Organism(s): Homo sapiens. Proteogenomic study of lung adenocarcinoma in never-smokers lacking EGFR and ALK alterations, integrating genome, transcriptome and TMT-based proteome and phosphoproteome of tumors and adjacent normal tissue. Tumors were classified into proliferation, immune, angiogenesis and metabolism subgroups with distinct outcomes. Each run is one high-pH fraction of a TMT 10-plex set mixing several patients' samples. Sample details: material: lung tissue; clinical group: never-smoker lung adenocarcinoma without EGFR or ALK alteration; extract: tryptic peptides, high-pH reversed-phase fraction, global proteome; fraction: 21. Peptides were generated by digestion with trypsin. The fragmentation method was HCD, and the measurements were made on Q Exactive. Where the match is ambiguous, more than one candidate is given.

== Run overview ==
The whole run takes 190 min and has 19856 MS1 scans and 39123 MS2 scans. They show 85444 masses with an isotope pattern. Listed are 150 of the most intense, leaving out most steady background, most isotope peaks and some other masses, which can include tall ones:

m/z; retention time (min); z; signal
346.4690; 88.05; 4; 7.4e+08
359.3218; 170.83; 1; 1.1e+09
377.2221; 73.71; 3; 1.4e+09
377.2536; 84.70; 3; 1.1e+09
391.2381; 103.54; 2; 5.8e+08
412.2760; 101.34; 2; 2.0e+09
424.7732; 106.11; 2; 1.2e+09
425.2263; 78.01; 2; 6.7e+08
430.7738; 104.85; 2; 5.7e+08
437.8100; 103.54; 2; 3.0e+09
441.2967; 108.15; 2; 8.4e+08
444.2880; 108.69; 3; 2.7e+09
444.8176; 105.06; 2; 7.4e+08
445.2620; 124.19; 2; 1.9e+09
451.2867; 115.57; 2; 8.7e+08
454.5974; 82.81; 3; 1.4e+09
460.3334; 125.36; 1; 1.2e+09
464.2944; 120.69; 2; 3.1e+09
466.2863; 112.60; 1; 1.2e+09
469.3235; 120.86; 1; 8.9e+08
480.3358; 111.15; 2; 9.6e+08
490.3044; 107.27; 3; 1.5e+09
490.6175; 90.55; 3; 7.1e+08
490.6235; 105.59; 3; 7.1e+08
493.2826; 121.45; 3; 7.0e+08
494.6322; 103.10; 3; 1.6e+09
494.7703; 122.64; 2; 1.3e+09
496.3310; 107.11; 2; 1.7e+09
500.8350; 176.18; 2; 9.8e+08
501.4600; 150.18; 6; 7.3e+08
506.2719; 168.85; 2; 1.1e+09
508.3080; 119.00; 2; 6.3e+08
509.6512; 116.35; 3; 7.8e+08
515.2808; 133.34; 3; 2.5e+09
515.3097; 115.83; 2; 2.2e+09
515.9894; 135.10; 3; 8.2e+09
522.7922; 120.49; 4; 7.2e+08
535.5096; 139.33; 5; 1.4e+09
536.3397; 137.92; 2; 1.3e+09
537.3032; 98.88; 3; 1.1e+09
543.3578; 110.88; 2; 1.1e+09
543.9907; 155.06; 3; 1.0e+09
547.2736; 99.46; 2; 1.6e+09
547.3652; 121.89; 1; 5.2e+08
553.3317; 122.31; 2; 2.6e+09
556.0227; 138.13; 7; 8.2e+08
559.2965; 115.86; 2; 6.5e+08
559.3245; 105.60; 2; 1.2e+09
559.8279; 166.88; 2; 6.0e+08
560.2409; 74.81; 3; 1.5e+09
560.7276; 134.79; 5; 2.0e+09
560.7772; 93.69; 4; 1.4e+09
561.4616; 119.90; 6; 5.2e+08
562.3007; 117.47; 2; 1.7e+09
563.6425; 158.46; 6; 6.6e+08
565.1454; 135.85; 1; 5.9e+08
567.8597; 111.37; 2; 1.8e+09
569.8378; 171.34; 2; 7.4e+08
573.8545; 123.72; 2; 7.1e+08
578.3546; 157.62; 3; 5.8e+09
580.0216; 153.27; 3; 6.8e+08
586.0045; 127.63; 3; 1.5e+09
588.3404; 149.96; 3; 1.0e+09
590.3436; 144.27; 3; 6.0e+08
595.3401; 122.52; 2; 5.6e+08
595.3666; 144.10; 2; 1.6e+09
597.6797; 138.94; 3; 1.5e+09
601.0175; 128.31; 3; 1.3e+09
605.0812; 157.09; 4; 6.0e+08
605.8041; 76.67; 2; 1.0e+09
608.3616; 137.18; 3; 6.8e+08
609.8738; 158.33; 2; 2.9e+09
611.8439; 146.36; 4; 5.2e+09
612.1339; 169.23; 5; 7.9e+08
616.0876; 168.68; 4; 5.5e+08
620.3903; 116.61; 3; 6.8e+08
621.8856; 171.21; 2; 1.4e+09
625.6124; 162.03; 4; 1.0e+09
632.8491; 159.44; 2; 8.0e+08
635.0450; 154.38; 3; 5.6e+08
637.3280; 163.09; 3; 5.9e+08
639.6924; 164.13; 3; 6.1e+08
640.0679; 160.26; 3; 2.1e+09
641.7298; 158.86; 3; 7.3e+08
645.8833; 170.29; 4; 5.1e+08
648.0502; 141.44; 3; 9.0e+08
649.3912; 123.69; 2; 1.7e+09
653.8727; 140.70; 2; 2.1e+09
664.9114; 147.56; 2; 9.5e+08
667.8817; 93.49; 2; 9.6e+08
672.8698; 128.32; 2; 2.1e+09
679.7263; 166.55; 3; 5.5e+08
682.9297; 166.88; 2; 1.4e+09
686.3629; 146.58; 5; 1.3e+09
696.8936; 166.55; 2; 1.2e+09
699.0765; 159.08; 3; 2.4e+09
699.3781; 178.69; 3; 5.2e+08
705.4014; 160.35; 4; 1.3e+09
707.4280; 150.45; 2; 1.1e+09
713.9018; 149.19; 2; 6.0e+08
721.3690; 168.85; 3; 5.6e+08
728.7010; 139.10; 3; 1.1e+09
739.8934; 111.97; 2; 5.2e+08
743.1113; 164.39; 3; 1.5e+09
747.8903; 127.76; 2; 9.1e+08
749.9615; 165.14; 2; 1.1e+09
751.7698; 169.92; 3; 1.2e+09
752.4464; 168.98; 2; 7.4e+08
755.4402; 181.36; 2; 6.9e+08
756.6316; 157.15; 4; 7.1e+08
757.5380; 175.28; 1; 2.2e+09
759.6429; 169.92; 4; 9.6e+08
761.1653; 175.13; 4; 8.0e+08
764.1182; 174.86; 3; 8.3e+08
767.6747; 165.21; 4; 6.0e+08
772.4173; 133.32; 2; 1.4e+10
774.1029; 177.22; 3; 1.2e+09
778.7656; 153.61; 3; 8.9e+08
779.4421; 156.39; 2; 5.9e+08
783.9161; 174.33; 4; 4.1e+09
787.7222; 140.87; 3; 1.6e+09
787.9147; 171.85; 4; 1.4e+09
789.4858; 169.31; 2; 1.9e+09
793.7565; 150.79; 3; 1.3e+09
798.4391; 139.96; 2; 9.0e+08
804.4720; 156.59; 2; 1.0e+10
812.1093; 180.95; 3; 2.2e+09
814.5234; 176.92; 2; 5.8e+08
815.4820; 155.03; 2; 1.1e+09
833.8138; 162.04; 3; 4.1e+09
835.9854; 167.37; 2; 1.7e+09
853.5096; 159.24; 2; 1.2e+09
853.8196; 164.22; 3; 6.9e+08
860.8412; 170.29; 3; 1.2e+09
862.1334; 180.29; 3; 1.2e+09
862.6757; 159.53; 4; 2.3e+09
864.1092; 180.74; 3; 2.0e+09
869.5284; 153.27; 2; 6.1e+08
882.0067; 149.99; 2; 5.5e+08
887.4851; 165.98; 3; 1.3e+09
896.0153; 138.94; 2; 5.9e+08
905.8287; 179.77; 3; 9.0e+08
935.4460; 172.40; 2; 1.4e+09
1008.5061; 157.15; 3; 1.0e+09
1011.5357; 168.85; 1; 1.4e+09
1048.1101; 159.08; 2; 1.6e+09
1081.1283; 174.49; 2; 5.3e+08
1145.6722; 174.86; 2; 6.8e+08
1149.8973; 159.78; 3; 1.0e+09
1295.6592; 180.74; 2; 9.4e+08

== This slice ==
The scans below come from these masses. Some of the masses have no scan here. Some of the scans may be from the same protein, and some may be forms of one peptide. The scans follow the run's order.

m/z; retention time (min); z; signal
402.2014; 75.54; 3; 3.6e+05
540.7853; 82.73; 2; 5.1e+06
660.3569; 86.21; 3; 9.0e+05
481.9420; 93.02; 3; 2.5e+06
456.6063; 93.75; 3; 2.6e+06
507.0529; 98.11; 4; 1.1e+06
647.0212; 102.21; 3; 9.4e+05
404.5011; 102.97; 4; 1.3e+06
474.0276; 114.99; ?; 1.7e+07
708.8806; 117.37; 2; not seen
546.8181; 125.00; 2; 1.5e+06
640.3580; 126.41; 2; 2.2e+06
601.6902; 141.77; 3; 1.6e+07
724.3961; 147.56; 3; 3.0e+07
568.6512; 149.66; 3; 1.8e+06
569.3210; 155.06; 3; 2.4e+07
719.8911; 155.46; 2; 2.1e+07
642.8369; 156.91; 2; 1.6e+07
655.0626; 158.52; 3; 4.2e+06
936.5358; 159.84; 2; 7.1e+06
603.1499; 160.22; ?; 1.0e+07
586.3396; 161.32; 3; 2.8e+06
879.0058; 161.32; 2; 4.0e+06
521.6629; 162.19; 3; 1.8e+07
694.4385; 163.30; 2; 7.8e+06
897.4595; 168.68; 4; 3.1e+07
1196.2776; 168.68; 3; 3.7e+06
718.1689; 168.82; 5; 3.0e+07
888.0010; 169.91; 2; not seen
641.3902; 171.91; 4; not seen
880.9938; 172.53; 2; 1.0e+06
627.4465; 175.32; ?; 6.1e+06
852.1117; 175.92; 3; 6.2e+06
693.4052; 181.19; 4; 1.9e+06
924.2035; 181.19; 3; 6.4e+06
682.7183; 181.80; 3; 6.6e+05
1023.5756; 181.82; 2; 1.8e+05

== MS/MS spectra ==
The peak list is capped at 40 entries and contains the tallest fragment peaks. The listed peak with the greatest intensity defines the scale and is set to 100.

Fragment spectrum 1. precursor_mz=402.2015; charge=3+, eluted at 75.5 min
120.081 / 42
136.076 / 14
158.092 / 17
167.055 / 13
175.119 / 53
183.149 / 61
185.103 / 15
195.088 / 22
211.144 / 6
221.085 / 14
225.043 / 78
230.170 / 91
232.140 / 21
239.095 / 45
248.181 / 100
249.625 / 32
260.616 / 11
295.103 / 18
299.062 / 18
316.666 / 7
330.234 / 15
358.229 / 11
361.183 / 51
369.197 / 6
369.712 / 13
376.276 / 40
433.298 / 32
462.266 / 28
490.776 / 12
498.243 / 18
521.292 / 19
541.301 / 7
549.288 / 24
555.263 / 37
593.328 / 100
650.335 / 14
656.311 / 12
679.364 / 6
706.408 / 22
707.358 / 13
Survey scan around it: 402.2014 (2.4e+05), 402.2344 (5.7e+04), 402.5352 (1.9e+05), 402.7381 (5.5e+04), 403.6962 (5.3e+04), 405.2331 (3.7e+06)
Fragment matches: y1 at 175.12; y3 at 361.18; y4 at 498.24; y4++ at 249.63; y5 at 555.26; y6 at 656.31; b3 at 549.29; b4 at 650.34; b5 at 707.36; y1-NH3 at 158.09; a3 at 521.29; a5 at 679.36; immonium F at 120.08; tag ion at 230.17
Ranking: {"(tmt)-GDFTGHGER": 0.99}
Source protein: Transcription factor 20 (TCF20, Q9UGU0)

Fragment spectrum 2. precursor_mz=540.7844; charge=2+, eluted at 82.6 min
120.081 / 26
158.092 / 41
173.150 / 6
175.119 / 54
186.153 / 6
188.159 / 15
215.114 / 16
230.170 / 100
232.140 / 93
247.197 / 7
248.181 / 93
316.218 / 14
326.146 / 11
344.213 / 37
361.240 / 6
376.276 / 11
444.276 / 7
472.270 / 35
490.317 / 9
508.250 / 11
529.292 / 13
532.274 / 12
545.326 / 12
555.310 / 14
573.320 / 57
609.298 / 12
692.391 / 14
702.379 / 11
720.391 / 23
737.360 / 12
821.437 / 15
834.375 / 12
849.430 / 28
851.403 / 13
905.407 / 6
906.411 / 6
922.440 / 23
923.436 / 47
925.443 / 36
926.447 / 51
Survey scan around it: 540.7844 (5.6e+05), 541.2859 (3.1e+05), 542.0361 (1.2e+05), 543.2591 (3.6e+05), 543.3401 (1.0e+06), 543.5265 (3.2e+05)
Fragment matches: y1 at 175.12; y2 at 232.14; y4 at 508.25; y5 at 609.30; y6 at 737.36; b1 at 344.21; b2 at 472.27; b3 at 573.32; b4 at 720.39; b5 at 849.43; y1-NH3 at 158.09; y2-NH3 at 215.11; b3-H2O at 555.31; b4-H2O at 702.38; a1 at 316.22; a2 at 444.28; a3 at 545.33; a4 at 692.39; a5 at 821.44; prec-NH3++ at 532.27; immonium F at 120.08; tag ion at 230.17
Ranking: {"(tmt)-NQTFEGR": 0.99}
Source protein: Death-inducer obliterator 1 (DIDO1, Q9BTC0)

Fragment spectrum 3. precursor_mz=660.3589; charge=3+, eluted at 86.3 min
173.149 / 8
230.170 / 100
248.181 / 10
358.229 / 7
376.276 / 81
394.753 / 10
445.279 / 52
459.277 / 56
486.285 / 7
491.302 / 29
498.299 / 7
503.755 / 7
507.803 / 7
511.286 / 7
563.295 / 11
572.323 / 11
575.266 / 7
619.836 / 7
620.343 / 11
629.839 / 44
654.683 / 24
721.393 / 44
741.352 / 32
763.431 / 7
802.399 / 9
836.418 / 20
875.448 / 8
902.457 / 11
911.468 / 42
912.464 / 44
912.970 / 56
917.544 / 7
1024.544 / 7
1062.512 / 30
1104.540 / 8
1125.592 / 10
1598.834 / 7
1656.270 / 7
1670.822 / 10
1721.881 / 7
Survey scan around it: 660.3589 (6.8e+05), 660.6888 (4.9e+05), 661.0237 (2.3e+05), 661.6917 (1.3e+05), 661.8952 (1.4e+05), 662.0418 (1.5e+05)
Fragment matches: y1 at 376.28; y2 at 491.30; y3 at 620.34; y4 at 721.39; y5 at 836.42; y7 at 1062.51; b3++ at 394.75; b4 at 917.54; b4++ at 459.28; b5++ at 507.80; b6++ at 572.32; b7++ at 629.84; b10++ at 802.40; prec-NH3+++ at 654.68; tag ion at 230.17
Ranking: {"(tmt)-SK(tmt)NEPEDTEDK(tmt)": 0.99}
Source protein: MYND-type zinc finger-containing chromatin reader ZMYND8 (ZMYND8, Q9ULU4)

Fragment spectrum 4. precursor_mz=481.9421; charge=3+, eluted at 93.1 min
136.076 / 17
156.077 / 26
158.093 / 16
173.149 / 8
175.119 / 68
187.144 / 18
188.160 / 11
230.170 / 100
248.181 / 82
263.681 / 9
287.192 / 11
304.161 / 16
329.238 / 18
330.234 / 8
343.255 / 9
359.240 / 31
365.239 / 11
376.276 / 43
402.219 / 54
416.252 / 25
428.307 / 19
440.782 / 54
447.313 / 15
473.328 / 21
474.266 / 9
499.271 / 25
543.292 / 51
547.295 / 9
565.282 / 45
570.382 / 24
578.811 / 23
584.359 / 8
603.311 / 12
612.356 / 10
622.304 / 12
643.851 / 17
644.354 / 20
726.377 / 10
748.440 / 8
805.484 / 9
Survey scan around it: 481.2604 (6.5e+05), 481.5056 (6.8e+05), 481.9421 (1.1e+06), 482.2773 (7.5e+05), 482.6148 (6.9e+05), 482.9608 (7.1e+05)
Fragment matches: y1 at 175.12; y3 at 359.24; y4 at 474.27; y5 at 603.31; b1 at 329.24; b2 at 428.31; b7++ at 543.29; b8++ at 578.81; y1-NH3 at 158.09; tag ion at 230.17
Ranking: {"(tmt)-VVQEREDALR": 0.99}
Source protein: Large ribosomal subunit protein uL29m (MRPL47, Q9HD33)

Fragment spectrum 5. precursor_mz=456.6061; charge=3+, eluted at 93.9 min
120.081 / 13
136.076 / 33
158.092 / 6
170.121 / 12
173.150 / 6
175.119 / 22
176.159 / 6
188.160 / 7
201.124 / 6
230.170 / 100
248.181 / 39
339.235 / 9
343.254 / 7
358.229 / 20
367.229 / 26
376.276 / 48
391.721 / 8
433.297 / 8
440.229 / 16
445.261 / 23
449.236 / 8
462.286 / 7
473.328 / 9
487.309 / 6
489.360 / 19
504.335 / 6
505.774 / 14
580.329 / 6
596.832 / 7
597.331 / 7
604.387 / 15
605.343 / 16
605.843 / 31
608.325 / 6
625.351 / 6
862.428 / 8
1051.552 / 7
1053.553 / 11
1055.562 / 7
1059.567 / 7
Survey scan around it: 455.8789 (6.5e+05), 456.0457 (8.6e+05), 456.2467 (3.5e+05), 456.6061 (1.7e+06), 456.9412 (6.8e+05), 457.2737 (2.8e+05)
Fragment matches: y1 at 376.28; y2 at 489.36; y3 at 604.39; b1 at 358.23; b2 at 445.26; b3 at 608.33; b5++ at 440.23; b5-NH3 at 862.43; a3 at 580.33; immonium Y at 136.08; tag ion at 230.17
Ranking: {"(tmt)-QSYRDLK(tmt)": 0.99}
Source protein: Bifunctional phosphoribosylaminoimidazole carboxylase/phosphoribosylaminoimidazole succinocarboxamide synthetase (PAICS, P22234)

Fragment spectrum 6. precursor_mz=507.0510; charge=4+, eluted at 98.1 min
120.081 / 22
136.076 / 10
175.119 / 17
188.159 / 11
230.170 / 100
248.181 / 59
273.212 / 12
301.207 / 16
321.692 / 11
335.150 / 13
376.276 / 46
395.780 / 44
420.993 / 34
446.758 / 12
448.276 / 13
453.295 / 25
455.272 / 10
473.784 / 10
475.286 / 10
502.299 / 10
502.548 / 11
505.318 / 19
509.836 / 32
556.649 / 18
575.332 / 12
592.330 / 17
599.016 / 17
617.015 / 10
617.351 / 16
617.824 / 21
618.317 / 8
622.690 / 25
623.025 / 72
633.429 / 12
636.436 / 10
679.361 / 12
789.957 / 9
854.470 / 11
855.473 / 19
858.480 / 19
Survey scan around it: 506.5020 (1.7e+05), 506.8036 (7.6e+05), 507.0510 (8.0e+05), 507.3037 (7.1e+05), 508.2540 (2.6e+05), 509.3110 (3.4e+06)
Fragment matches: y1 at 376.28; y3++ at 395.78; y4++ at 453.30; y5++ at 509.84; y12+++ at 575.33; b1 at 301.21; b2 at 448.28; b4 at 592.33; b5 at 679.36; b10++ at 617.82; a1 at 273.21; prec-H2O++++ at 502.30; prec-NH3++++ at 502.55; immonium F at 120.08; tag ion at 230.17
Ranking: {"(tmt)-AFSGSGNRLDGK(tmt)K(tmt) isolated at M+1": 0.95}
Source protein: Ubiquitin recognition factor in ER-associated degradation protein 1 (UFD1, Q92890)

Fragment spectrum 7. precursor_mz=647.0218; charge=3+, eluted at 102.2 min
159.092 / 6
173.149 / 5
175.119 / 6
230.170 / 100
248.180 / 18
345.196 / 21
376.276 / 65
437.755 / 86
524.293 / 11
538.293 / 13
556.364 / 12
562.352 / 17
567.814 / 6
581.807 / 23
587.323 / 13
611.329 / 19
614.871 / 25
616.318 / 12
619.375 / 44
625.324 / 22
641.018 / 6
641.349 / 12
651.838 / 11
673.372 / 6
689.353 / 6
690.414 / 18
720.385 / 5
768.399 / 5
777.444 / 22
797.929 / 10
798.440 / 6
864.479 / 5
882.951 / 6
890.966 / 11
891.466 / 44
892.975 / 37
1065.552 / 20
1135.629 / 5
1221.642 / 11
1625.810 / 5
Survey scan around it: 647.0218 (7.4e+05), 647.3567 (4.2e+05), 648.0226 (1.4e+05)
Fragment matches: y1 at 376.28; y2 at 562.35; y3 at 619.38; y4 at 690.41; y5 at 777.44; y6 at 864.48; y8 at 1065.55; y11++ at 797.93; b1 at 345.20; b4++ at 437.76; b6++ at 538.29; b7++ at 581.81; b8++ at 625.32; b10++ at 689.35; b8-H2O++ at 616.32; b9-H2O++ at 651.84; prec-H2O+++ at 641.02; prec-NH3+++ at 641.35; immonium W at 159.09; tag ion at 230.17
Ranking: {"(tmt)-DK(tmt)GDSNSSAGWK(tmt)": 0.99}
Source protein: Forkhead box protein O1 (FOXO1, Q12778) (or a close relative)

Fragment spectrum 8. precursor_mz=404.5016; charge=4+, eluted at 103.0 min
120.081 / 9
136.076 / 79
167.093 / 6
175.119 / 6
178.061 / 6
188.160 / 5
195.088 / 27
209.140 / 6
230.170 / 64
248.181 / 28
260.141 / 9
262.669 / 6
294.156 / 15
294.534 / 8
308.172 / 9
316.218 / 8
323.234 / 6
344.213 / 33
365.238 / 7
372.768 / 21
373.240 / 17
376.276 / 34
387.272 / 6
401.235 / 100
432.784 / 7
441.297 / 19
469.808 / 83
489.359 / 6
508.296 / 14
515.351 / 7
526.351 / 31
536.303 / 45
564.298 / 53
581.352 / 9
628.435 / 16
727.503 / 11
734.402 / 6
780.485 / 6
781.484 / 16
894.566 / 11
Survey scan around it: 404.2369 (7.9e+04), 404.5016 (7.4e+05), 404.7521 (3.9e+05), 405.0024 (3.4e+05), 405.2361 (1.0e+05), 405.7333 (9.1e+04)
Fragment matches: y1 at 376.28; y3++ at 323.23; y4++ at 372.77; y5++ at 441.30; y5+++ at 294.53; y6++ at 469.81; y7++ at 526.35; b1 at 344.21; b2 at 401.24; b3 at 564.30; b5 at 734.40; y2-NH3 at 515.35; y3-NH3 at 628.44; y4-NH3 at 727.50; y5-NH3++ at 432.78; a1 at 316.22; a2 at 373.24; a3 at 536.30; internal GH-CO at 167.09; internal GH at 195.09; internal GHV at 294.16; internal LGH at 308.17; immonium Y at 136.08; tag ion at 230.17
Ranking: {"(tmt)-NGYLGHVIRK(tmt)": 0.99}
Source protein: Protein sel-1 homolog 3 (SEL1L3, Q68CR1)

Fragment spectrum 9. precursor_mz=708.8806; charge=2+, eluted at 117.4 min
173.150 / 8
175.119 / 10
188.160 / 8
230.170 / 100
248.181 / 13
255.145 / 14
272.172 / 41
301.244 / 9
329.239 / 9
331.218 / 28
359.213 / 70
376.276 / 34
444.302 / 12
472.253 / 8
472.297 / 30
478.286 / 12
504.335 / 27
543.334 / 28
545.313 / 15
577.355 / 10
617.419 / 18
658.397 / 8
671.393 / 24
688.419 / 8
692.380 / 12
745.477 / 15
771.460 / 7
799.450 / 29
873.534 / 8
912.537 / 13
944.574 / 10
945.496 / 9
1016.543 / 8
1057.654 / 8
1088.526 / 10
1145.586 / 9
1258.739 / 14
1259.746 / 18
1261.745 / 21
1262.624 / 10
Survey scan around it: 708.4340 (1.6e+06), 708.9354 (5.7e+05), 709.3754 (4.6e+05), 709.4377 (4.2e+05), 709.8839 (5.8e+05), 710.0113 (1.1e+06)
Fragment matches: y1 at 175.12; y2 at 272.17; y4 at 472.25; y10 at 1088.53; b1 at 329.24; b3 at 545.31; b4 at 658.40; b8 at 1016.54; b9 at 1145.59; y2-NH3 at 255.15; a1 at 301.24; tag ion at 230.17
Ranking: {"(tmt)-VSELTGEAEPR": 0.99}
Source protein: Nuclear transcription factor Y subunit gamma (NFYC, Q13952)
Apparently also in the isolation window: (tmt)-ELAQQIQK(tmt), 2+, precursor 708.43. Ions: y1 at 376.28; b2 at 472.30; y2 at 504.34; b3 at 543.33; y3 at 617.42; b4 at 671.39; y4 at 745.48; b5 at 799.45; y5 at 873.53; b6 at 912.54; y6 at 944.57; y7 at 1057.65

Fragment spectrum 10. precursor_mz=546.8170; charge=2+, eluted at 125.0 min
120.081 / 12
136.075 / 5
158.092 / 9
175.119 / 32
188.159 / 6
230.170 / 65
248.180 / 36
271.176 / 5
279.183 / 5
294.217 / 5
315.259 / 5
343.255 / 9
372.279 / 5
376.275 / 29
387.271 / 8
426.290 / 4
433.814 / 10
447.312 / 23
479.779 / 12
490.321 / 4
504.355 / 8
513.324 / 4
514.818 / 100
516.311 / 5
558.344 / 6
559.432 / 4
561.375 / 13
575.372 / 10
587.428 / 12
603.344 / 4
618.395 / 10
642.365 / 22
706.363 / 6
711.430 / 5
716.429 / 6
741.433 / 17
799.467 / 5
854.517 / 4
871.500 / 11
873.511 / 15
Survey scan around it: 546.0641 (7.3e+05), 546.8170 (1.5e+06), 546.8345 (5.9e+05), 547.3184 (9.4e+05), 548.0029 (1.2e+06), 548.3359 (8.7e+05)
Fragment matches: y1 at 175.12; y3 at 387.27; y4 at 516.31; y5 at 603.34; y6 at 716.43; b4 at 706.36; y1-NH3 at 158.09; y2-NH3 at 271.18; b2-CH4SO at 426.29; b3-CH4SO at 513.32; b4-CH4SO at 642.37; b5-CH4SO at 741.43; b6-CH4SO at 854.52; prec-CH4SO++ at 514.82; tag ion at 230.17
Ranking: {"(tmt)-M(ox)LSEVLR": 0.90}
Source protein: Platelet endothelial cell adhesion molecule (PECAM1, P16284)

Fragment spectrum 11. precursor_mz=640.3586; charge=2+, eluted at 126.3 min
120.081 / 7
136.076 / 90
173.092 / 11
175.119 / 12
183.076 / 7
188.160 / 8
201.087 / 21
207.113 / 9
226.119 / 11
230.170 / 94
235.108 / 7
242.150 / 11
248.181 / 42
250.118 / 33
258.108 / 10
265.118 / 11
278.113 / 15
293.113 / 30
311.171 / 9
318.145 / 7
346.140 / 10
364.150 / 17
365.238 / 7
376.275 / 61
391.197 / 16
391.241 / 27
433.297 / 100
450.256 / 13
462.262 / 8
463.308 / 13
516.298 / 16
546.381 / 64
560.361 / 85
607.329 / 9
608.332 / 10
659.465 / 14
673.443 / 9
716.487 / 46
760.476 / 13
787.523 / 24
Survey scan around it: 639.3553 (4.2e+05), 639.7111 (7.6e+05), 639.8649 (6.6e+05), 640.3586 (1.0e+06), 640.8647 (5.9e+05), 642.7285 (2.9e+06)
Fragment matches: y1 at 376.28; y2 at 433.30; y3 at 546.38; y4 at 659.47; y5 at 716.49; y6 at 787.52; b2 at 201.09; b3 at 364.15; b2-H2O at 183.08; b3-H2O at 346.14; a2 at 173.09; internal AY-CO at 207.11; internal AY at 235.11; internal AGL at 242.15; internal EAG at 258.11; internal YE-CO at 265.12; internal YE at 293.11; immonium Y at 136.08; tag ion at 230.17
Ranking: {"EAYEAGLIGK(tmt)": 0.99}
Source protein: NADH dehydrogenase [ubiquinone] flavoprotein 1, mitochondrial (NDUFV1, P49821)

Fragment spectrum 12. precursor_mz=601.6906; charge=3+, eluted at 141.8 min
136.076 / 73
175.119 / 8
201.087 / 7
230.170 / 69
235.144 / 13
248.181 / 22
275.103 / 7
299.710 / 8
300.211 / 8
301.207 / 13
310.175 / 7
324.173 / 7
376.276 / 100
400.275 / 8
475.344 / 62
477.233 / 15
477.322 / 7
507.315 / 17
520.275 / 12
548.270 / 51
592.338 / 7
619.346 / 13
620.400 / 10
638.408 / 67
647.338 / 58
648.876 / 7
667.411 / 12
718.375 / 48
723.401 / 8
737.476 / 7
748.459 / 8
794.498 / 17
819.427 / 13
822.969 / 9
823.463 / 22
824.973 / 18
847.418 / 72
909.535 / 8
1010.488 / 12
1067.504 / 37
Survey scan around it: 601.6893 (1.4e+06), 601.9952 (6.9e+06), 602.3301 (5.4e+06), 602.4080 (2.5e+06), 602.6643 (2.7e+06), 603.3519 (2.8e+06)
Fragment matches: y1 at 376.28; y2 at 507.32; y3 at 620.40; y4 at 748.46; b1 at 301.21; b2 at 400.28; b8++ at 592.34; b9++ at 648.88; b4-NH3 at 667.41; b6-NH3 at 909.54; tag ion at 230.17
Ranking: {"(tmt)-AVQRLEEQLMK(tmt)": 0.99}
Source protein: DNA topoisomerase 1 (TOP1, P11387)
Apparently also in the isolation window: (tmt)-SC(cam)AVAEYGVYVK(tmt), 3+, precursor 602.00. Ions: y2 at 475.34; b2 at 477.23; b3 at 548.27; y3 at 638.41; b4 at 647.34; b5 at 718.38; y4 at 737.48; y5 at 794.50; b6 at 847.42; b7 at 1010.49; b8 at 1067.50

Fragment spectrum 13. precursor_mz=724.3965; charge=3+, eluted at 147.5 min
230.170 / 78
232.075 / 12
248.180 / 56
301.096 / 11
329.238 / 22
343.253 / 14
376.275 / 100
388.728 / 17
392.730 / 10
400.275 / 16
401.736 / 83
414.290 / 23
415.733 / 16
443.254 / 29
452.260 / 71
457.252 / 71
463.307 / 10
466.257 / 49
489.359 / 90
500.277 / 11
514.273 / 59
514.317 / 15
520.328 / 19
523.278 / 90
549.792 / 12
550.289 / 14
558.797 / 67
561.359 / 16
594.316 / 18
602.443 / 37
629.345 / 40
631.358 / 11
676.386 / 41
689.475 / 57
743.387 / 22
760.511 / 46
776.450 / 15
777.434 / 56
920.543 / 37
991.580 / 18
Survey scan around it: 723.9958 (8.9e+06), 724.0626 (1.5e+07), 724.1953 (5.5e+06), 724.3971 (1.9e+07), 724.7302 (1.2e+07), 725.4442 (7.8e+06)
Fragment matches: y1 at 376.28; y2 at 489.36; y3 at 602.44; y4 at 689.48; y5 at 760.51; y6 at 920.54; y7 at 991.58; b1 at 343.25; b2 at 414.29; b3 at 561.36; b4 at 676.39; y6-NH3++ at 452.26; tag ion at 230.17
Ranking: {"(tmt)-LAFDM(ox)ATNAAC(cam)ASLLK(tmt)": 0.90}
Source protein: Osteoclast-stimulating factor 1 (OSTF1, Q92882)

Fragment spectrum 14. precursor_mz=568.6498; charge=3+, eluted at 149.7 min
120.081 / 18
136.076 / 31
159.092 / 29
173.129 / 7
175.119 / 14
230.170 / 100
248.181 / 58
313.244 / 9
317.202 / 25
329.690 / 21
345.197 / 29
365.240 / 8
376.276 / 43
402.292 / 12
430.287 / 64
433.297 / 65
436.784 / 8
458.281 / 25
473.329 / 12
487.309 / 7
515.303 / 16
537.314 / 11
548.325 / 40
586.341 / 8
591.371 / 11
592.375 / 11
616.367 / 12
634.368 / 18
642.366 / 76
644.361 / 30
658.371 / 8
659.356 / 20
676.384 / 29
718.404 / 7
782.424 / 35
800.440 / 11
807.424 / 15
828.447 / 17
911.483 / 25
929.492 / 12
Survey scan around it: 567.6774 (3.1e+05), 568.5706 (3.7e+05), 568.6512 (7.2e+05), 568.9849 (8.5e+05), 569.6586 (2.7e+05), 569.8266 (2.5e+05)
Fragment matches: y1 at 376.28; y2 at 433.30; y3 at 548.33; y4 at 676.38; b1 at 317.20; b2 at 430.29; b4 at 642.37; b5 at 828.45; b6 at 929.49; y4-H2O at 658.37; y4-NH3 at 659.36; b6-H2O at 911.48; a2 at 402.29; immonium W at 159.09; tag ion at 230.17
Ranking: {"(tmt)-SLPDWTVQN(deam)GK(tmt)": 0.99}
Source protein: Platelet endothelial cell adhesion molecule (PECAM1, P16284)

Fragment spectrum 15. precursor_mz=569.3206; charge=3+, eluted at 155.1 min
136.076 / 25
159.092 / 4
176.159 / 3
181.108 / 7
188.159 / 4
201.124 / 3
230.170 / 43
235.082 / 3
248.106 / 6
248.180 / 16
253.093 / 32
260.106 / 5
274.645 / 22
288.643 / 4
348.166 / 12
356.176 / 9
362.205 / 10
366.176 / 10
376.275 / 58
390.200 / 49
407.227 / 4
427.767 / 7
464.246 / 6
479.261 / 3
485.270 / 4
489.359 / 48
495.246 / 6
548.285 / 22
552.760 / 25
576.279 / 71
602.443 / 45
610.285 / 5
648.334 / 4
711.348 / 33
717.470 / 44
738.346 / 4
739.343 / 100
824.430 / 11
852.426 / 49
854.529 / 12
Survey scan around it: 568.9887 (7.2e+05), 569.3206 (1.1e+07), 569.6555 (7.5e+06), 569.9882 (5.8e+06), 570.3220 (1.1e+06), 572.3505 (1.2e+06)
Fragment matches: y1 at 376.28; y2 at 489.36; y3 at 602.44; y4 at 717.47; y5 at 854.53; y5++ at 427.77; b1 at 390.20; b2 at 576.28; b3 at 739.34; b4 at 852.43; b5++ at 495.25; b6++ at 552.76; a1 at 362.21; a2 at 548.29; a3 at 711.35; a4 at 824.43; internal HD at 253.09; internal IHD at 366.18; internal IHDL at 479.26; immonium Y at 136.08; immonium W at 159.09; tag ion at 230.17
Ranking: {"(tmt)-C(cam)WYIHDLLK(tmt)": 0.99}
Source protein: Ubiquitin-fold modifier-conjugating enzyme 1 (UFC1, Q9Y3C8)

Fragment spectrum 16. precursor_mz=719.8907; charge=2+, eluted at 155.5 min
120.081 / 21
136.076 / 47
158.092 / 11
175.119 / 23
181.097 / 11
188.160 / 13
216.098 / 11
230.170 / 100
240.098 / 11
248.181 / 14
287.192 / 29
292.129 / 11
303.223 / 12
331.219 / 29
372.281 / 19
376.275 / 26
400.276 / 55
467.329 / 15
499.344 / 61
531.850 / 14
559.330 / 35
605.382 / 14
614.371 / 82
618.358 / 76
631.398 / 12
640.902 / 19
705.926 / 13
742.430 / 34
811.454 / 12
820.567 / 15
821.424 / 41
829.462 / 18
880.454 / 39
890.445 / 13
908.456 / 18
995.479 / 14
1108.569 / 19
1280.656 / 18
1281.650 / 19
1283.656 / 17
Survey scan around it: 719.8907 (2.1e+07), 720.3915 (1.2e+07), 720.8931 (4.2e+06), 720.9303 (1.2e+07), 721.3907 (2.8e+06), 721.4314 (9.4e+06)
Fragment matches: no ion series assigned
Ranking: none found

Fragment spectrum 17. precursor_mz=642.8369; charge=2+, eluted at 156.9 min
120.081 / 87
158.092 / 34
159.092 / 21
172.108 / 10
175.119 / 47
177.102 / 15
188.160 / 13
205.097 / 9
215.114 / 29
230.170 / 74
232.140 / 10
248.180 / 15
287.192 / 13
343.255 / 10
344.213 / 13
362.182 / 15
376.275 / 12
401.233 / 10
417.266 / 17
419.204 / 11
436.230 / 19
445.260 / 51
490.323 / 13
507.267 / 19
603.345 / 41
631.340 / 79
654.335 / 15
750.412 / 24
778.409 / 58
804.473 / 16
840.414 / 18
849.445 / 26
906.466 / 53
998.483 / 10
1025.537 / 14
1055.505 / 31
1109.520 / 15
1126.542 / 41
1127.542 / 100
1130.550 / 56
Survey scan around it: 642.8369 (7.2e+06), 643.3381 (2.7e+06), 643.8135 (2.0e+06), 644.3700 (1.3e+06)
Fragment matches: y1 at 175.12; y2 at 232.14; y4 at 436.23; y5 at 507.27; y6 at 654.34; y7 at 840.41; y9 at 998.48; b1 at 287.19; b2 at 344.21; b3 at 445.26; b4 at 631.34; b5 at 778.41; b6 at 849.45; b7 at 906.47; y1-NH3 at 158.09; y2-NH3 at 215.11; y3-NH3 at 362.18; y4-NH3 at 419.20; a3 at 417.27; a4 at 603.35; a5 at 750.41; internal GF-CO at 177.10; internal GF at 205.10; immonium F at 120.08; immonium W at 159.09; tag ion at 230.17
Ranking: {"(tmt)-GGTWFAGFGR": 0.99}
Source protein: NADH dehydrogenase [ubiquinone] flavoprotein 1, mitochondrial (NDUFV1, P49821)

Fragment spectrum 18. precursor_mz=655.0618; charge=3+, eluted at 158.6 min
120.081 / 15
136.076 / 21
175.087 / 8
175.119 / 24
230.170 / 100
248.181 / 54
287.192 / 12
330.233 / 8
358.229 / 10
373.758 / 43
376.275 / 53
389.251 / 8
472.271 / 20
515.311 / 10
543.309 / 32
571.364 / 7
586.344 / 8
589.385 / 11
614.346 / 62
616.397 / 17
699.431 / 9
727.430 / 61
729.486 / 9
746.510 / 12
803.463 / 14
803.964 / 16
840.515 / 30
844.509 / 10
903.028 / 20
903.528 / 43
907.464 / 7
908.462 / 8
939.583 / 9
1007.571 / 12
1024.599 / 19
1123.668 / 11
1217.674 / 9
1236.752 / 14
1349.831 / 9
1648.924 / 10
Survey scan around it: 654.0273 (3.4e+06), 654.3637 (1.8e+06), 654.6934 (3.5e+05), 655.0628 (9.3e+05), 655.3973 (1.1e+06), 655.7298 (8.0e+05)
Fragment matches: y1 at 376.28; y4 at 746.51; y4++ at 373.76; y6 at 1024.60; y7 at 1123.67; y8 at 1236.75; y9 at 1349.83; b1 at 287.19; b2 at 358.23; b3 at 472.27; b4 at 543.31; b5 at 614.35; b6 at 727.43; b7 at 840.52; b8 at 939.58; b10 at 1217.67; y3-NH3 at 616.40; y4-NH3 at 729.49; y5-NH3 at 844.51; y6-NH3 at 1007.57; a2 at 330.23; a4 at 515.31; a6 at 699.43; immonium Y at 136.08; tag ion at 230.17
Ranking: {"(tmt)-GANAALLVYDITRK(tmt)": 0.99}
Source protein: Ras-related protein Rab-17 (RAB17, Q9H0T7)

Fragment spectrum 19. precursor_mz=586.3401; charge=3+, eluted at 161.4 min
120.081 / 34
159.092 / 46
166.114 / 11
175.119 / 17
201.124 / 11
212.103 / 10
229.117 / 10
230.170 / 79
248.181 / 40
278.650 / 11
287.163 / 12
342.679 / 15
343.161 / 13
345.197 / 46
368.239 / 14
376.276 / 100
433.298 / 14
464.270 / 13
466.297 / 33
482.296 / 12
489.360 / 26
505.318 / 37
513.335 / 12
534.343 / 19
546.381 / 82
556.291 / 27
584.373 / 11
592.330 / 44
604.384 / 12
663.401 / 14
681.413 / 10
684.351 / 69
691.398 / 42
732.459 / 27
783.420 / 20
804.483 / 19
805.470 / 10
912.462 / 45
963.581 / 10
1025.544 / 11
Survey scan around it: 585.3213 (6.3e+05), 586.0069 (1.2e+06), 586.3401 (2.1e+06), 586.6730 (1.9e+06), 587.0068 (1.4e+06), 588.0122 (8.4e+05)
Fragment matches: y1 at 376.28; y2 at 489.36; y3 at 546.38; y4 at 732.46; b1 at 345.20; b3 at 556.29; b4 at 684.35; b5 at 783.42; b6 at 912.46; b7 at 1025.54; internal VE-CO at 201.12; internal PN at 212.10; internal VE at 229.12; immonium W at 159.09; tag ion at 230.17
Ranking: {"(tmt)-DPNQVELWGLK(tmt)": 0.99}
Source protein: Kunitz-type protease inhibitor 1 (SPINT1, O43278)

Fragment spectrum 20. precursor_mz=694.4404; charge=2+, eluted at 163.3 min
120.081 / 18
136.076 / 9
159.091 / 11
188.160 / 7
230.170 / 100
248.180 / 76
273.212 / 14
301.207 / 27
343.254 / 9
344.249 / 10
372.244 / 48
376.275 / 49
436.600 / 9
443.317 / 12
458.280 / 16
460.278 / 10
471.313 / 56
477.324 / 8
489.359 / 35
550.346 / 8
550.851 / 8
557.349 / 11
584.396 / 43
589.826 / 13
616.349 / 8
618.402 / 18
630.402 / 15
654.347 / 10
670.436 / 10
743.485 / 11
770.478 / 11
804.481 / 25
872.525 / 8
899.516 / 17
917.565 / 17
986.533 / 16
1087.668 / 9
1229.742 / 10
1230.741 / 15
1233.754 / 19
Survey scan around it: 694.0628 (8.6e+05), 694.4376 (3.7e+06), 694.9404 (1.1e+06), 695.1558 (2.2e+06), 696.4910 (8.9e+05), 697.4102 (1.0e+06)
Fragment matches: y1 at 376.28; y2 at 489.36; y3 at 618.40; y4 at 804.48; y5 at 917.57; y7 at 1087.67; b1 at 301.21; b2 at 372.24; b3 at 471.31; b4 at 584.40; b5 at 770.48; b6 at 899.52; a1 at 273.21; a2 at 344.25; a3 at 443.32; immonium W at 159.09; tag ion at 230.17
Ranking: {"(tmt)-AAVLWELK(tmt)": 0.99}
Source protein: Alcohol dehydrogenase 1C (ADH1C, P00326) (or a close relative)

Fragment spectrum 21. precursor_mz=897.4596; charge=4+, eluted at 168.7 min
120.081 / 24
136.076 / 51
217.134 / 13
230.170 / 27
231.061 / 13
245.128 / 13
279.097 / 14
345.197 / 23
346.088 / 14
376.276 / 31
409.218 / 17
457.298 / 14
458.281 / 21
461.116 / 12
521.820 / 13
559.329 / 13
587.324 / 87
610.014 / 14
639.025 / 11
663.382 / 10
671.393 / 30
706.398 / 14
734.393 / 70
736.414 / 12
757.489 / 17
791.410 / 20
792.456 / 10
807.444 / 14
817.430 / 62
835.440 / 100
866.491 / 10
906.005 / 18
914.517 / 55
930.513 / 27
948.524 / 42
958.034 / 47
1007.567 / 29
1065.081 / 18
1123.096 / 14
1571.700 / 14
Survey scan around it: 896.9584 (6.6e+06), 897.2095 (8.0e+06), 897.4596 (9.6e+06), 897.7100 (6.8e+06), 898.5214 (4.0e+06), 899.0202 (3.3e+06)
Fragment matches: y1 at 376.28; y4 at 757.49; y5++ at 457.30; y6++ at 521.82; y9++ at 671.39; y11++ at 792.46; y13++ at 914.52; y13+++ at 610.01; y14++ at 958.03; y14+++ at 639.03; y15++ at 1007.57; y16++ at 1065.08; b1 at 345.20; b2 at 458.28; b3 at 587.32; b4 at 734.39; b5 at 835.44; b6 at 948.52; b11 at 1571.70; y13-NH3++ at 906.01; b5-H2O at 817.43; b6-H2O at 930.51; a3 at 559.33; a4 at 706.40; a5 at 807.44; internal PF-CO at 217.13; internal DD at 231.06; internal PF at 245.13; internal YD at 279.10; internal DDD at 346.09; internal DDDD at 461.12; immonium F at 120.08; immonium Y at 136.08; tag ion at 230.17
Ranking: {"(tmt)-DLEFTIYDDDDVSPFLEGLEERPQRK(tmt) isolated at M+2": 0.99}
Source protein: Proteasome subunit alpha type-1 (PSMA1, P25786)

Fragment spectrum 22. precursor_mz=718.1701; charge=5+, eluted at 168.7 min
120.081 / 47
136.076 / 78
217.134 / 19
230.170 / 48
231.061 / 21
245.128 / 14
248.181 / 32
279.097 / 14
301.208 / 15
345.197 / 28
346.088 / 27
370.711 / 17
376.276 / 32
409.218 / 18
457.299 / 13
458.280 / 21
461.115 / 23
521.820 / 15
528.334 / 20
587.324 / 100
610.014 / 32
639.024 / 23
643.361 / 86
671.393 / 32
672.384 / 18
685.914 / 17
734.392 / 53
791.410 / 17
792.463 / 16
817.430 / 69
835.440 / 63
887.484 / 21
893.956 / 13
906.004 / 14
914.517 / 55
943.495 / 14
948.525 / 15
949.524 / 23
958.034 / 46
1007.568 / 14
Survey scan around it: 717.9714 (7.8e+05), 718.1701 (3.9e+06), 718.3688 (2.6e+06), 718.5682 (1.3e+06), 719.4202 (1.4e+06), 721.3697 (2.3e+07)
Fragment matches: y1 at 376.28; y5++ at 457.30; y6++ at 521.82; y9++ at 671.39; y11++ at 792.46; y13++ at 914.52; y13+++ at 610.01; y14++ at 958.03; y14+++ at 639.02; y15++ at 1007.57; b1 at 345.20; b2 at 458.28; b3 at 587.32; b4 at 734.39; b5 at 835.44; b6 at 948.53; y13-NH3++ at 906.00; y14-NH3++ at 949.52; b5-H2O at 817.43; internal PF-CO at 217.13; internal DD at 231.06; internal PF at 245.13; internal YD at 279.10; internal DDD at 346.09; internal DDDD at 461.12; immonium F at 120.08; immonium Y at 136.08; tag ion at 230.17
Ranking: {"(tmt)-DLEFTIYDDDDVSPFLEGLEERPQRK(tmt) isolated at M+2": 0.98}
Source protein: Proteasome subunit alpha type-1 (PSMA1, P25786)

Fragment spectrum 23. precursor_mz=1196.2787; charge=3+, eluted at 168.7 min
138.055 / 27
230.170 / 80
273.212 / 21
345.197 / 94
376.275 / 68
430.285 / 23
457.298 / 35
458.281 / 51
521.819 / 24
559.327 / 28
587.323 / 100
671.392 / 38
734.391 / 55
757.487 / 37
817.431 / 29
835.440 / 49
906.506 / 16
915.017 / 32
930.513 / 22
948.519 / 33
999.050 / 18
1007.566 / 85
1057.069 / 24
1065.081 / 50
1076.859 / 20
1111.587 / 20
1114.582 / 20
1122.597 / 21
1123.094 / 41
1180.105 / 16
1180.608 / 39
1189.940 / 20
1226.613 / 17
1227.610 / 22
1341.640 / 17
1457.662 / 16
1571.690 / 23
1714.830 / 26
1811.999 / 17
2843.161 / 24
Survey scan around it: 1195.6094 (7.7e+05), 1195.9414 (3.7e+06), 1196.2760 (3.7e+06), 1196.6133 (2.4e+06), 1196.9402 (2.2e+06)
Fragment matches: y1 at 376.28; y4 at 757.49; y5++ at 457.30; y6++ at 521.82; y9++ at 671.39; y15++ at 1007.57; y16++ at 1065.08; y17++ at 1122.60; y18++ at 1180.11; b1 at 345.20; b2 at 458.28; b3 at 587.32; b4 at 734.39; b5 at 835.44; b6 at 948.52; b7 at 1111.59; b8 at 1226.61; b9 at 1341.64; b11 at 1571.69; y15-NH3++ at 999.05; b5-H2O at 817.43; b6-H2O at 930.51; a2 at 430.29; a3 at 559.33; prec-NH3+++ at 1189.94; tag ion at 230.17; y17++ isotope at 1123.09; y18++ isotope at 1180.61; b8 isotope at 1227.61
Ranking: {"(tmt)-DLEFTIYDDDDVSPFLEGLEERPQRK(tmt) isolated at M+2": 0.99}
Source protein: Proteasome subunit alpha type-1 (PSMA1, P25786)

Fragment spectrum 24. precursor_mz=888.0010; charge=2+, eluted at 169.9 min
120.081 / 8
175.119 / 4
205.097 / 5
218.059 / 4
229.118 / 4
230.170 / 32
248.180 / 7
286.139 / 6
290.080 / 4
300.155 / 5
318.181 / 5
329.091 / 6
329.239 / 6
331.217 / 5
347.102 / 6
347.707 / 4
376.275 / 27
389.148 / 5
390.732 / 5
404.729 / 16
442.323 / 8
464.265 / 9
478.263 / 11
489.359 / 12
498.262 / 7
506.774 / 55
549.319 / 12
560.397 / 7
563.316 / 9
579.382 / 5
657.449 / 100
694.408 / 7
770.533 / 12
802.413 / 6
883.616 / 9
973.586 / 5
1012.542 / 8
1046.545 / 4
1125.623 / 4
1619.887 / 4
Fragment matches: y1 at 175.12; y8 at 973.59; b1 at 331.22; b5 at 802.41; b7 at 1046.55; tag ion at 230.17
Ranking: {"(tmt)-TIQN(deam)DIMLLQLSR": 0.30, "(tmt)-TIQ(deam)NDIMLLQLSR": 0.20}
Positional isomers that this scan does not fully resolve.
Source protein: Cathepsin G (CTSG, P08311), if the peptide is right

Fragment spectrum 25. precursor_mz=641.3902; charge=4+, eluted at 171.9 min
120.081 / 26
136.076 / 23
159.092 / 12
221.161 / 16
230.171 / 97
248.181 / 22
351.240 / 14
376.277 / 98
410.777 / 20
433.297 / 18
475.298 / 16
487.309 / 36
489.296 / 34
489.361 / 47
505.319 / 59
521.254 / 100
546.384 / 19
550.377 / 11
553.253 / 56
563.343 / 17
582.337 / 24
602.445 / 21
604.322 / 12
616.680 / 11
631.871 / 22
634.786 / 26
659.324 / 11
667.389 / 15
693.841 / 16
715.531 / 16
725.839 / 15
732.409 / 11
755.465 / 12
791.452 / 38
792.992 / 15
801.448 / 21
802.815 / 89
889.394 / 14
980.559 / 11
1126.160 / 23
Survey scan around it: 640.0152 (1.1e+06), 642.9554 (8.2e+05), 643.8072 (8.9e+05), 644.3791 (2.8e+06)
Fragment matches: y1 at 376.28; y2 at 489.36; y3 at 602.45; y4 at 715.53; y7++ at 550.38; y11++ at 792.99; b2++ at 351.24; b4++ at 489.30; b5++ at 582.34; b6++ at 631.87; b7++ at 667.39; b12++ at 980.56; b9-NH3++ at 801.45; immonium F at 120.08; immonium W at 159.09; tag ion at 230.17
Ranking: {"(tmt)-K(tmt)NFEWVAERVELLLK(tmt) isolated at M+1": 0.99}
Source protein: Bifunctional phosphoribosylaminoimidazole carboxylase/phosphoribosylaminoimidazole succinocarboxamide synthetase (PAICS, P22234)

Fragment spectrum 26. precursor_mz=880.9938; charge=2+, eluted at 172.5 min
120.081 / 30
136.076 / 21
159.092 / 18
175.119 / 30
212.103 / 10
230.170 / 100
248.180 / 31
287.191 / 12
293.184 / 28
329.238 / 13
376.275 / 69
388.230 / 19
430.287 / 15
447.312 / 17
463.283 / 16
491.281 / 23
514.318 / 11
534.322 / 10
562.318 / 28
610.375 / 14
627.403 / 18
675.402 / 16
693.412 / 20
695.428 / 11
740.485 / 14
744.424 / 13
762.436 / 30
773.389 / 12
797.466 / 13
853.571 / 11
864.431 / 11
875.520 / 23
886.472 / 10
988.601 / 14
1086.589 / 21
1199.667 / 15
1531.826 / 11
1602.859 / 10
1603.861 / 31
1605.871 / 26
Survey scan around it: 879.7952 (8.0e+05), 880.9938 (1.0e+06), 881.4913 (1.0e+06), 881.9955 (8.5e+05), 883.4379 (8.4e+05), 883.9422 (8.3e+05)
Fragment matches: y1 at 175.12; y4 at 388.23; y8 at 773.39; y9 at 886.47; y11 at 1086.59; y12 at 1199.67; b1 at 287.19; b3 at 491.28; b4 at 562.32; b5 at 675.40; b6 at 762.44; b7 at 875.52; b8 at 988.60; b6-H2O at 744.42; a3 at 463.28; a4 at 534.32; immonium F at 120.08; tag ion at 230.17
Ranking: {"(tmt)-GGFALSLLANAEAAAR": 0.99}
Source protein: Junctophilin-2 (JPH2, Q9BR39)

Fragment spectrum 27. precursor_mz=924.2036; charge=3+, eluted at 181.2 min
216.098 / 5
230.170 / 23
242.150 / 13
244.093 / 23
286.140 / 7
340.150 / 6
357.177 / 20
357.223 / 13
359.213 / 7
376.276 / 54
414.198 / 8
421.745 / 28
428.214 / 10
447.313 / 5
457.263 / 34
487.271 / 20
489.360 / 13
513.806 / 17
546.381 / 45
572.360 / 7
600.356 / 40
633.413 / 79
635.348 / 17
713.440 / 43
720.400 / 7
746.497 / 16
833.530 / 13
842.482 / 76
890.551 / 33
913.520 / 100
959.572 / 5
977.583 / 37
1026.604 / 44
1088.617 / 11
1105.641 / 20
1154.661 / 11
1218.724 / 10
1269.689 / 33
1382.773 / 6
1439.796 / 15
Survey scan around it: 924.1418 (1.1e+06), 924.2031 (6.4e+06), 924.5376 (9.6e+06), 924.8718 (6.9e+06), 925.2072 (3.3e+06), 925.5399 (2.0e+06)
Fragment matches: y1 at 376.28; y2 at 489.36; y3 at 546.38; y4 at 633.41; y5 at 746.50; y6 at 833.53; y7 at 890.55; y8 at 977.58; y9 at 1105.64; y10 at 1218.72; b1 at 359.21; b2 at 487.27; b3 at 600.36; b4 at 713.44; b5 at 842.48; b6 at 913.52; b7 at 1026.60; b8 at 1154.66; b9 at 1269.69; b10 at 1382.77; b11 at 1439.80; y8-H2O at 959.57; y9-NH3 at 1088.62; a3 at 572.36; internal QS at 216.10; internal QL at 242.15; internal QD at 244.09; internal DLG at 286.14; internal LQD at 357.18; internal QDLG at 414.20; internal ALQD at 428.21; tag ion at 230.17
Ranking: {"(tmt)-EQLLEALQDLGLLQSGSISGLK(tmt)": 0.99}
Source protein: U8 snoRNA-decapping enzyme (NUDT16, Q96DE0)

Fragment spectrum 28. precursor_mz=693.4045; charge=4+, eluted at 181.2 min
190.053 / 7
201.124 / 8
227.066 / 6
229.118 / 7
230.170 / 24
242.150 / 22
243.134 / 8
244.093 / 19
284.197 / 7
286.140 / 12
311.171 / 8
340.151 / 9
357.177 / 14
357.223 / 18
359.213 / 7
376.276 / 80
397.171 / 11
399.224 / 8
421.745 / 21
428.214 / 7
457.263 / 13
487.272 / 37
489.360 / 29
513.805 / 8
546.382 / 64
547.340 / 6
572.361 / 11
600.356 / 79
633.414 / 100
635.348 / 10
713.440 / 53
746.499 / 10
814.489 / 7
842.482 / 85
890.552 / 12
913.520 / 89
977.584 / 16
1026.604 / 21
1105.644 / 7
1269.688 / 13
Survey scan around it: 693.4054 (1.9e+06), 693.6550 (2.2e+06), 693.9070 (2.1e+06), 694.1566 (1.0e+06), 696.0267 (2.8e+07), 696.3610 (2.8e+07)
The same neutral mass as scan 27, at another charge and at about the same time. Recurring here: that scan's y1, y2, y3, y4, y5, y7, y8 and y9.
Fragment matches: y1 at 376.28; y2 at 489.36; y3 at 546.38; y4 at 633.41; y5 at 746.50; y7 at 890.55; y8 at 977.58; y9 at 1105.64; b1 at 359.21; b2 at 487.27; b3 at 600.36; b4 at 713.44; b5 at 842.48; b6 at 913.52; b7 at 1026.60; b9 at 1269.69; a3 at 572.36; a5 at 814.49; internal SI at 201.12; internal DL at 229.12; internal QL at 242.15; internal LE at 243.13; internal QD at 244.09; internal LGL at 284.20; internal DLG at 286.14; internal LQD at 357.18; internal DLGL at 399.22; internal ALQD at 428.21; tag ion at 230.17
Ranking: {"(tmt)-EQLLEALQDLGLLQSGSISGLK(tmt)": 0.99}
Source protein: U8 snoRNA-decapping enzyme (NUDT16, Q96DE0)

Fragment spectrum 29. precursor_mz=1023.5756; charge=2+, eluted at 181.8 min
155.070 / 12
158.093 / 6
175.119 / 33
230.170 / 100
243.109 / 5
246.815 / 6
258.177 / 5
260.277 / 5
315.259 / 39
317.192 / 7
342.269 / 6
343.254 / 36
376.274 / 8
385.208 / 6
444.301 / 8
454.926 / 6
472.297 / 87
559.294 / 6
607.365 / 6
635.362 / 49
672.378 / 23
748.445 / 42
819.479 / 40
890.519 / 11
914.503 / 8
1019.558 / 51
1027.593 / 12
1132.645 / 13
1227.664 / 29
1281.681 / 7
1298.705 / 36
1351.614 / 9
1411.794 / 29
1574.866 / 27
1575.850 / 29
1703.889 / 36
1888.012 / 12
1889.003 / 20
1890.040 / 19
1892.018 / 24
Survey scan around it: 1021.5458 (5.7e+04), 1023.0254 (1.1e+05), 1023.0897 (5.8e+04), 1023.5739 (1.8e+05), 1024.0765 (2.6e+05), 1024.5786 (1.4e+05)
Fragment matches: y1 at 175.12; y3 at 317.19; y6 at 559.29; y7 at 672.38; y9 at 914.50; y10 at 1027.59; y12 at 1227.66; y13 at 1298.71; y14 at 1411.79; y15 at 1574.87; y16 at 1703.89; b1 at 343.25; b2 at 472.30; b3 at 635.36; b4 at 748.45; b5 at 819.48; b6 at 890.52; b7 at 1019.56; b8 at 1132.65; y1-NH3 at 158.09; y13-NH3 at 1281.68; a1 at 315.26; a2 at 444.30; a3 at 607.37; internal AGN at 243.11; internal LAAE at 385.21; tag ion at 230.17
Ranking: {"(tmt)-IEYLAAEILELAGNAAR": 0.99}
Source protein: Core histone macro-H2A.2 (MACROH2A2, Q9P0M6)

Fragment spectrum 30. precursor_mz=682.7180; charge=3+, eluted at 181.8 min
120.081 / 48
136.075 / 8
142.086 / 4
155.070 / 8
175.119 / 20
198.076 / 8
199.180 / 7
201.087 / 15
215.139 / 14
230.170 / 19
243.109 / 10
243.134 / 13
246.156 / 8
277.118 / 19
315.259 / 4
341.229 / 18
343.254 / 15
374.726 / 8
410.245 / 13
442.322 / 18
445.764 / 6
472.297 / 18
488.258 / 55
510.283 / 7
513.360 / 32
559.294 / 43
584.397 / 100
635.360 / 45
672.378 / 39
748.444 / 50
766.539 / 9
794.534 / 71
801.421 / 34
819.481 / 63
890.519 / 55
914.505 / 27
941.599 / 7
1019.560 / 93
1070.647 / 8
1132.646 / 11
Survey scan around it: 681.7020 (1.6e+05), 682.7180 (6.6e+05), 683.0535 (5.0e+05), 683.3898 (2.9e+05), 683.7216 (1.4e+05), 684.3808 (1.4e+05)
The same neutral mass as scan 29, in a different charge state and at about the same time. Recurring here: scan 29's b5, b6, b7, b8, y1, y6, y7 and y9.
Fragment matches: y1 at 175.12; y2 at 246.16; y5 at 488.26; y6 at 559.29; y7 at 672.38; y8 at 801.42; y9 at 914.51; b1 at 343.25; b2 at 472.30; b3 at 635.36; b4 at 748.44; b5 at 819.48; b6 at 890.52; b7 at 1019.56; b8 at 1132.65; a1 at 315.26; internal AE at 201.09; internal EI-CO at 215.14; internal AGN at 243.11; internal EI at 243.13; immonium Y at 136.08; tag ion at 230.17
Ranking: {"(tmt)-IEYLAAEILELAGNAAR": 0.99}
Source protein: Core histone macro-H2A.2 (MACROH2A2, Q9P0M6)

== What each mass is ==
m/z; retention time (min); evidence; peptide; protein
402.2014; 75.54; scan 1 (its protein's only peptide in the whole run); (tmt)-GDFTGHGER; TCF20 (rests on one peptide)
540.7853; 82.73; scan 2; (tmt)-NQTFEGR; DIDO1
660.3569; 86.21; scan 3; (tmt)-SK(tmt)NEPEDTEDK(tmt); ZMYND8
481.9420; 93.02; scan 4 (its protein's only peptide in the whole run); (tmt)-VVQEREDALR; MRPL47 (rests on one peptide)
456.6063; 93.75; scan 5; (tmt)-QSYRDLK(tmt); PAICS
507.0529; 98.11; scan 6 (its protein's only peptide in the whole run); (tmt)-AFSGSGNRLDGK(tmt)K(tmt) isolated at M+1; UFD1 (rests on one peptide)
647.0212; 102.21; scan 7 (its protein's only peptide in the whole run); (tmt)-DK(tmt)GDSNSSAGWK(tmt); FOXO1 (or a close relative) (rests on one peptide)
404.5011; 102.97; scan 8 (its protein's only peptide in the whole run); (tmt)-NGYLGHVIRK(tmt); SEL1L3 (rests on one peptide)
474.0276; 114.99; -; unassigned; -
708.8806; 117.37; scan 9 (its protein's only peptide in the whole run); (tmt)-VSELTGEAEPR; NFYC (rests on one peptide)
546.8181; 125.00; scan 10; (tmt)-M(ox)LSEVLR; PECAM1
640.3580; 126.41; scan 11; EAYEAGLIGK(tmt); NDUFV1
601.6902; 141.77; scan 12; (tmt)-AVQRLEEQLMK(tmt); TOP1
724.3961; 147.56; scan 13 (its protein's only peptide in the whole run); (tmt)-LAFDM(ox)ATNAAC(cam)ASLLK(tmt); OSTF1 (rests on one peptide)
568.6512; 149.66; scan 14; (tmt)-SLPDWTVQN(deam)GK(tmt); PECAM1
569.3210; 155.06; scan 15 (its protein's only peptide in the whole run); (tmt)-C(cam)WYIHDLLK(tmt); UFC1 (rests on one peptide)
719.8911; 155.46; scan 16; unassigned; -
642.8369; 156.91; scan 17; (tmt)-GGTWFAGFGR; NDUFV1
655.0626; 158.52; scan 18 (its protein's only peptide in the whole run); (tmt)-GANAALLVYDITRK(tmt); RAB17 (rests on one peptide)
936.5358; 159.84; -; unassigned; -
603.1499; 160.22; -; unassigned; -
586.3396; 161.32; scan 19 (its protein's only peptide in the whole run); (tmt)-DPNQVELWGLK(tmt); SPINT1 (rests on one peptide)
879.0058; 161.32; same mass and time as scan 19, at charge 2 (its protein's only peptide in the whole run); (tmt)-DPNQVELWGLK(tmt); SPINT1 (rests on one peptide)
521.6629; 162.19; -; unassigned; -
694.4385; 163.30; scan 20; (tmt)-AAVLWELK(tmt); ADH1C (or a close relative)
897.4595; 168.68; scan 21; (tmt)-DLEFTIYDDDDVSPFLEGLEERPQRK(tmt) isolated at M+2; PSMA1
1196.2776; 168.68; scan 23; (tmt)-DLEFTIYDDDDVSPFLEGLEERPQRK(tmt) isolated at M+2; PSMA1
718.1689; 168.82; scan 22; (tmt)-DLEFTIYDDDDVSPFLEGLEERPQRK(tmt) isolated at M+2; PSMA1
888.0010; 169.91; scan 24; (tmt)-TIQN(deam)DIMLLQLSR (only a guess); CTSG, if the peptide is right
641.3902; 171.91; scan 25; (tmt)-K(tmt)NFEWVAERVELLLK(tmt) isolated at M+1; PAICS
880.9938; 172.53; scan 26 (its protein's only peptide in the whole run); (tmt)-GGFALSLLANAEAAAR; JPH2 (rests on one peptide)
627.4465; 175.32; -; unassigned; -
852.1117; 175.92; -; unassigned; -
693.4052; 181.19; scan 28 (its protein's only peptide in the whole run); (tmt)-EQLLEALQDLGLLQSGSISGLK(tmt); NUDT16 (rests on one peptide)
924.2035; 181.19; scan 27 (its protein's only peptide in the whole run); (tmt)-EQLLEALQDLGLLQSGSISGLK(tmt); NUDT16 (rests on one peptide)
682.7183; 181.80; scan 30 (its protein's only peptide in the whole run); (tmt)-IEYLAAEILELAGNAAR; MACROH2A2 (rests on one peptide)
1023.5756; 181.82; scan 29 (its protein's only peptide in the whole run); (tmt)-IEYLAAEILELAGNAAR; MACROH2A2 (rests on one peptide)

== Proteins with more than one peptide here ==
- Scans 5 and 25: 2 peptides of Bifunctional phosphoribosylaminoimidazole carboxylase/phosphoribosylaminoimidazole succinocarboxamide synthetase (PAICS, P22234). These scans cover residues 229-235 and 247-261 of its 425 residues.
- Scans 10 and 14: 2 peptides of Platelet endothelial cell adhesion molecule (PECAM1, P16284). These scans cover residues 41-51 and 487-493 of its 738 residues.
- Scans 11 and 17: 2 peptides of NADH dehydrogenase [ubiquinone] flavoprotein 1, mitochondrial (NDUFV1, P49821). These scans cover residues 175-184 and 258-267 of its 464 residues.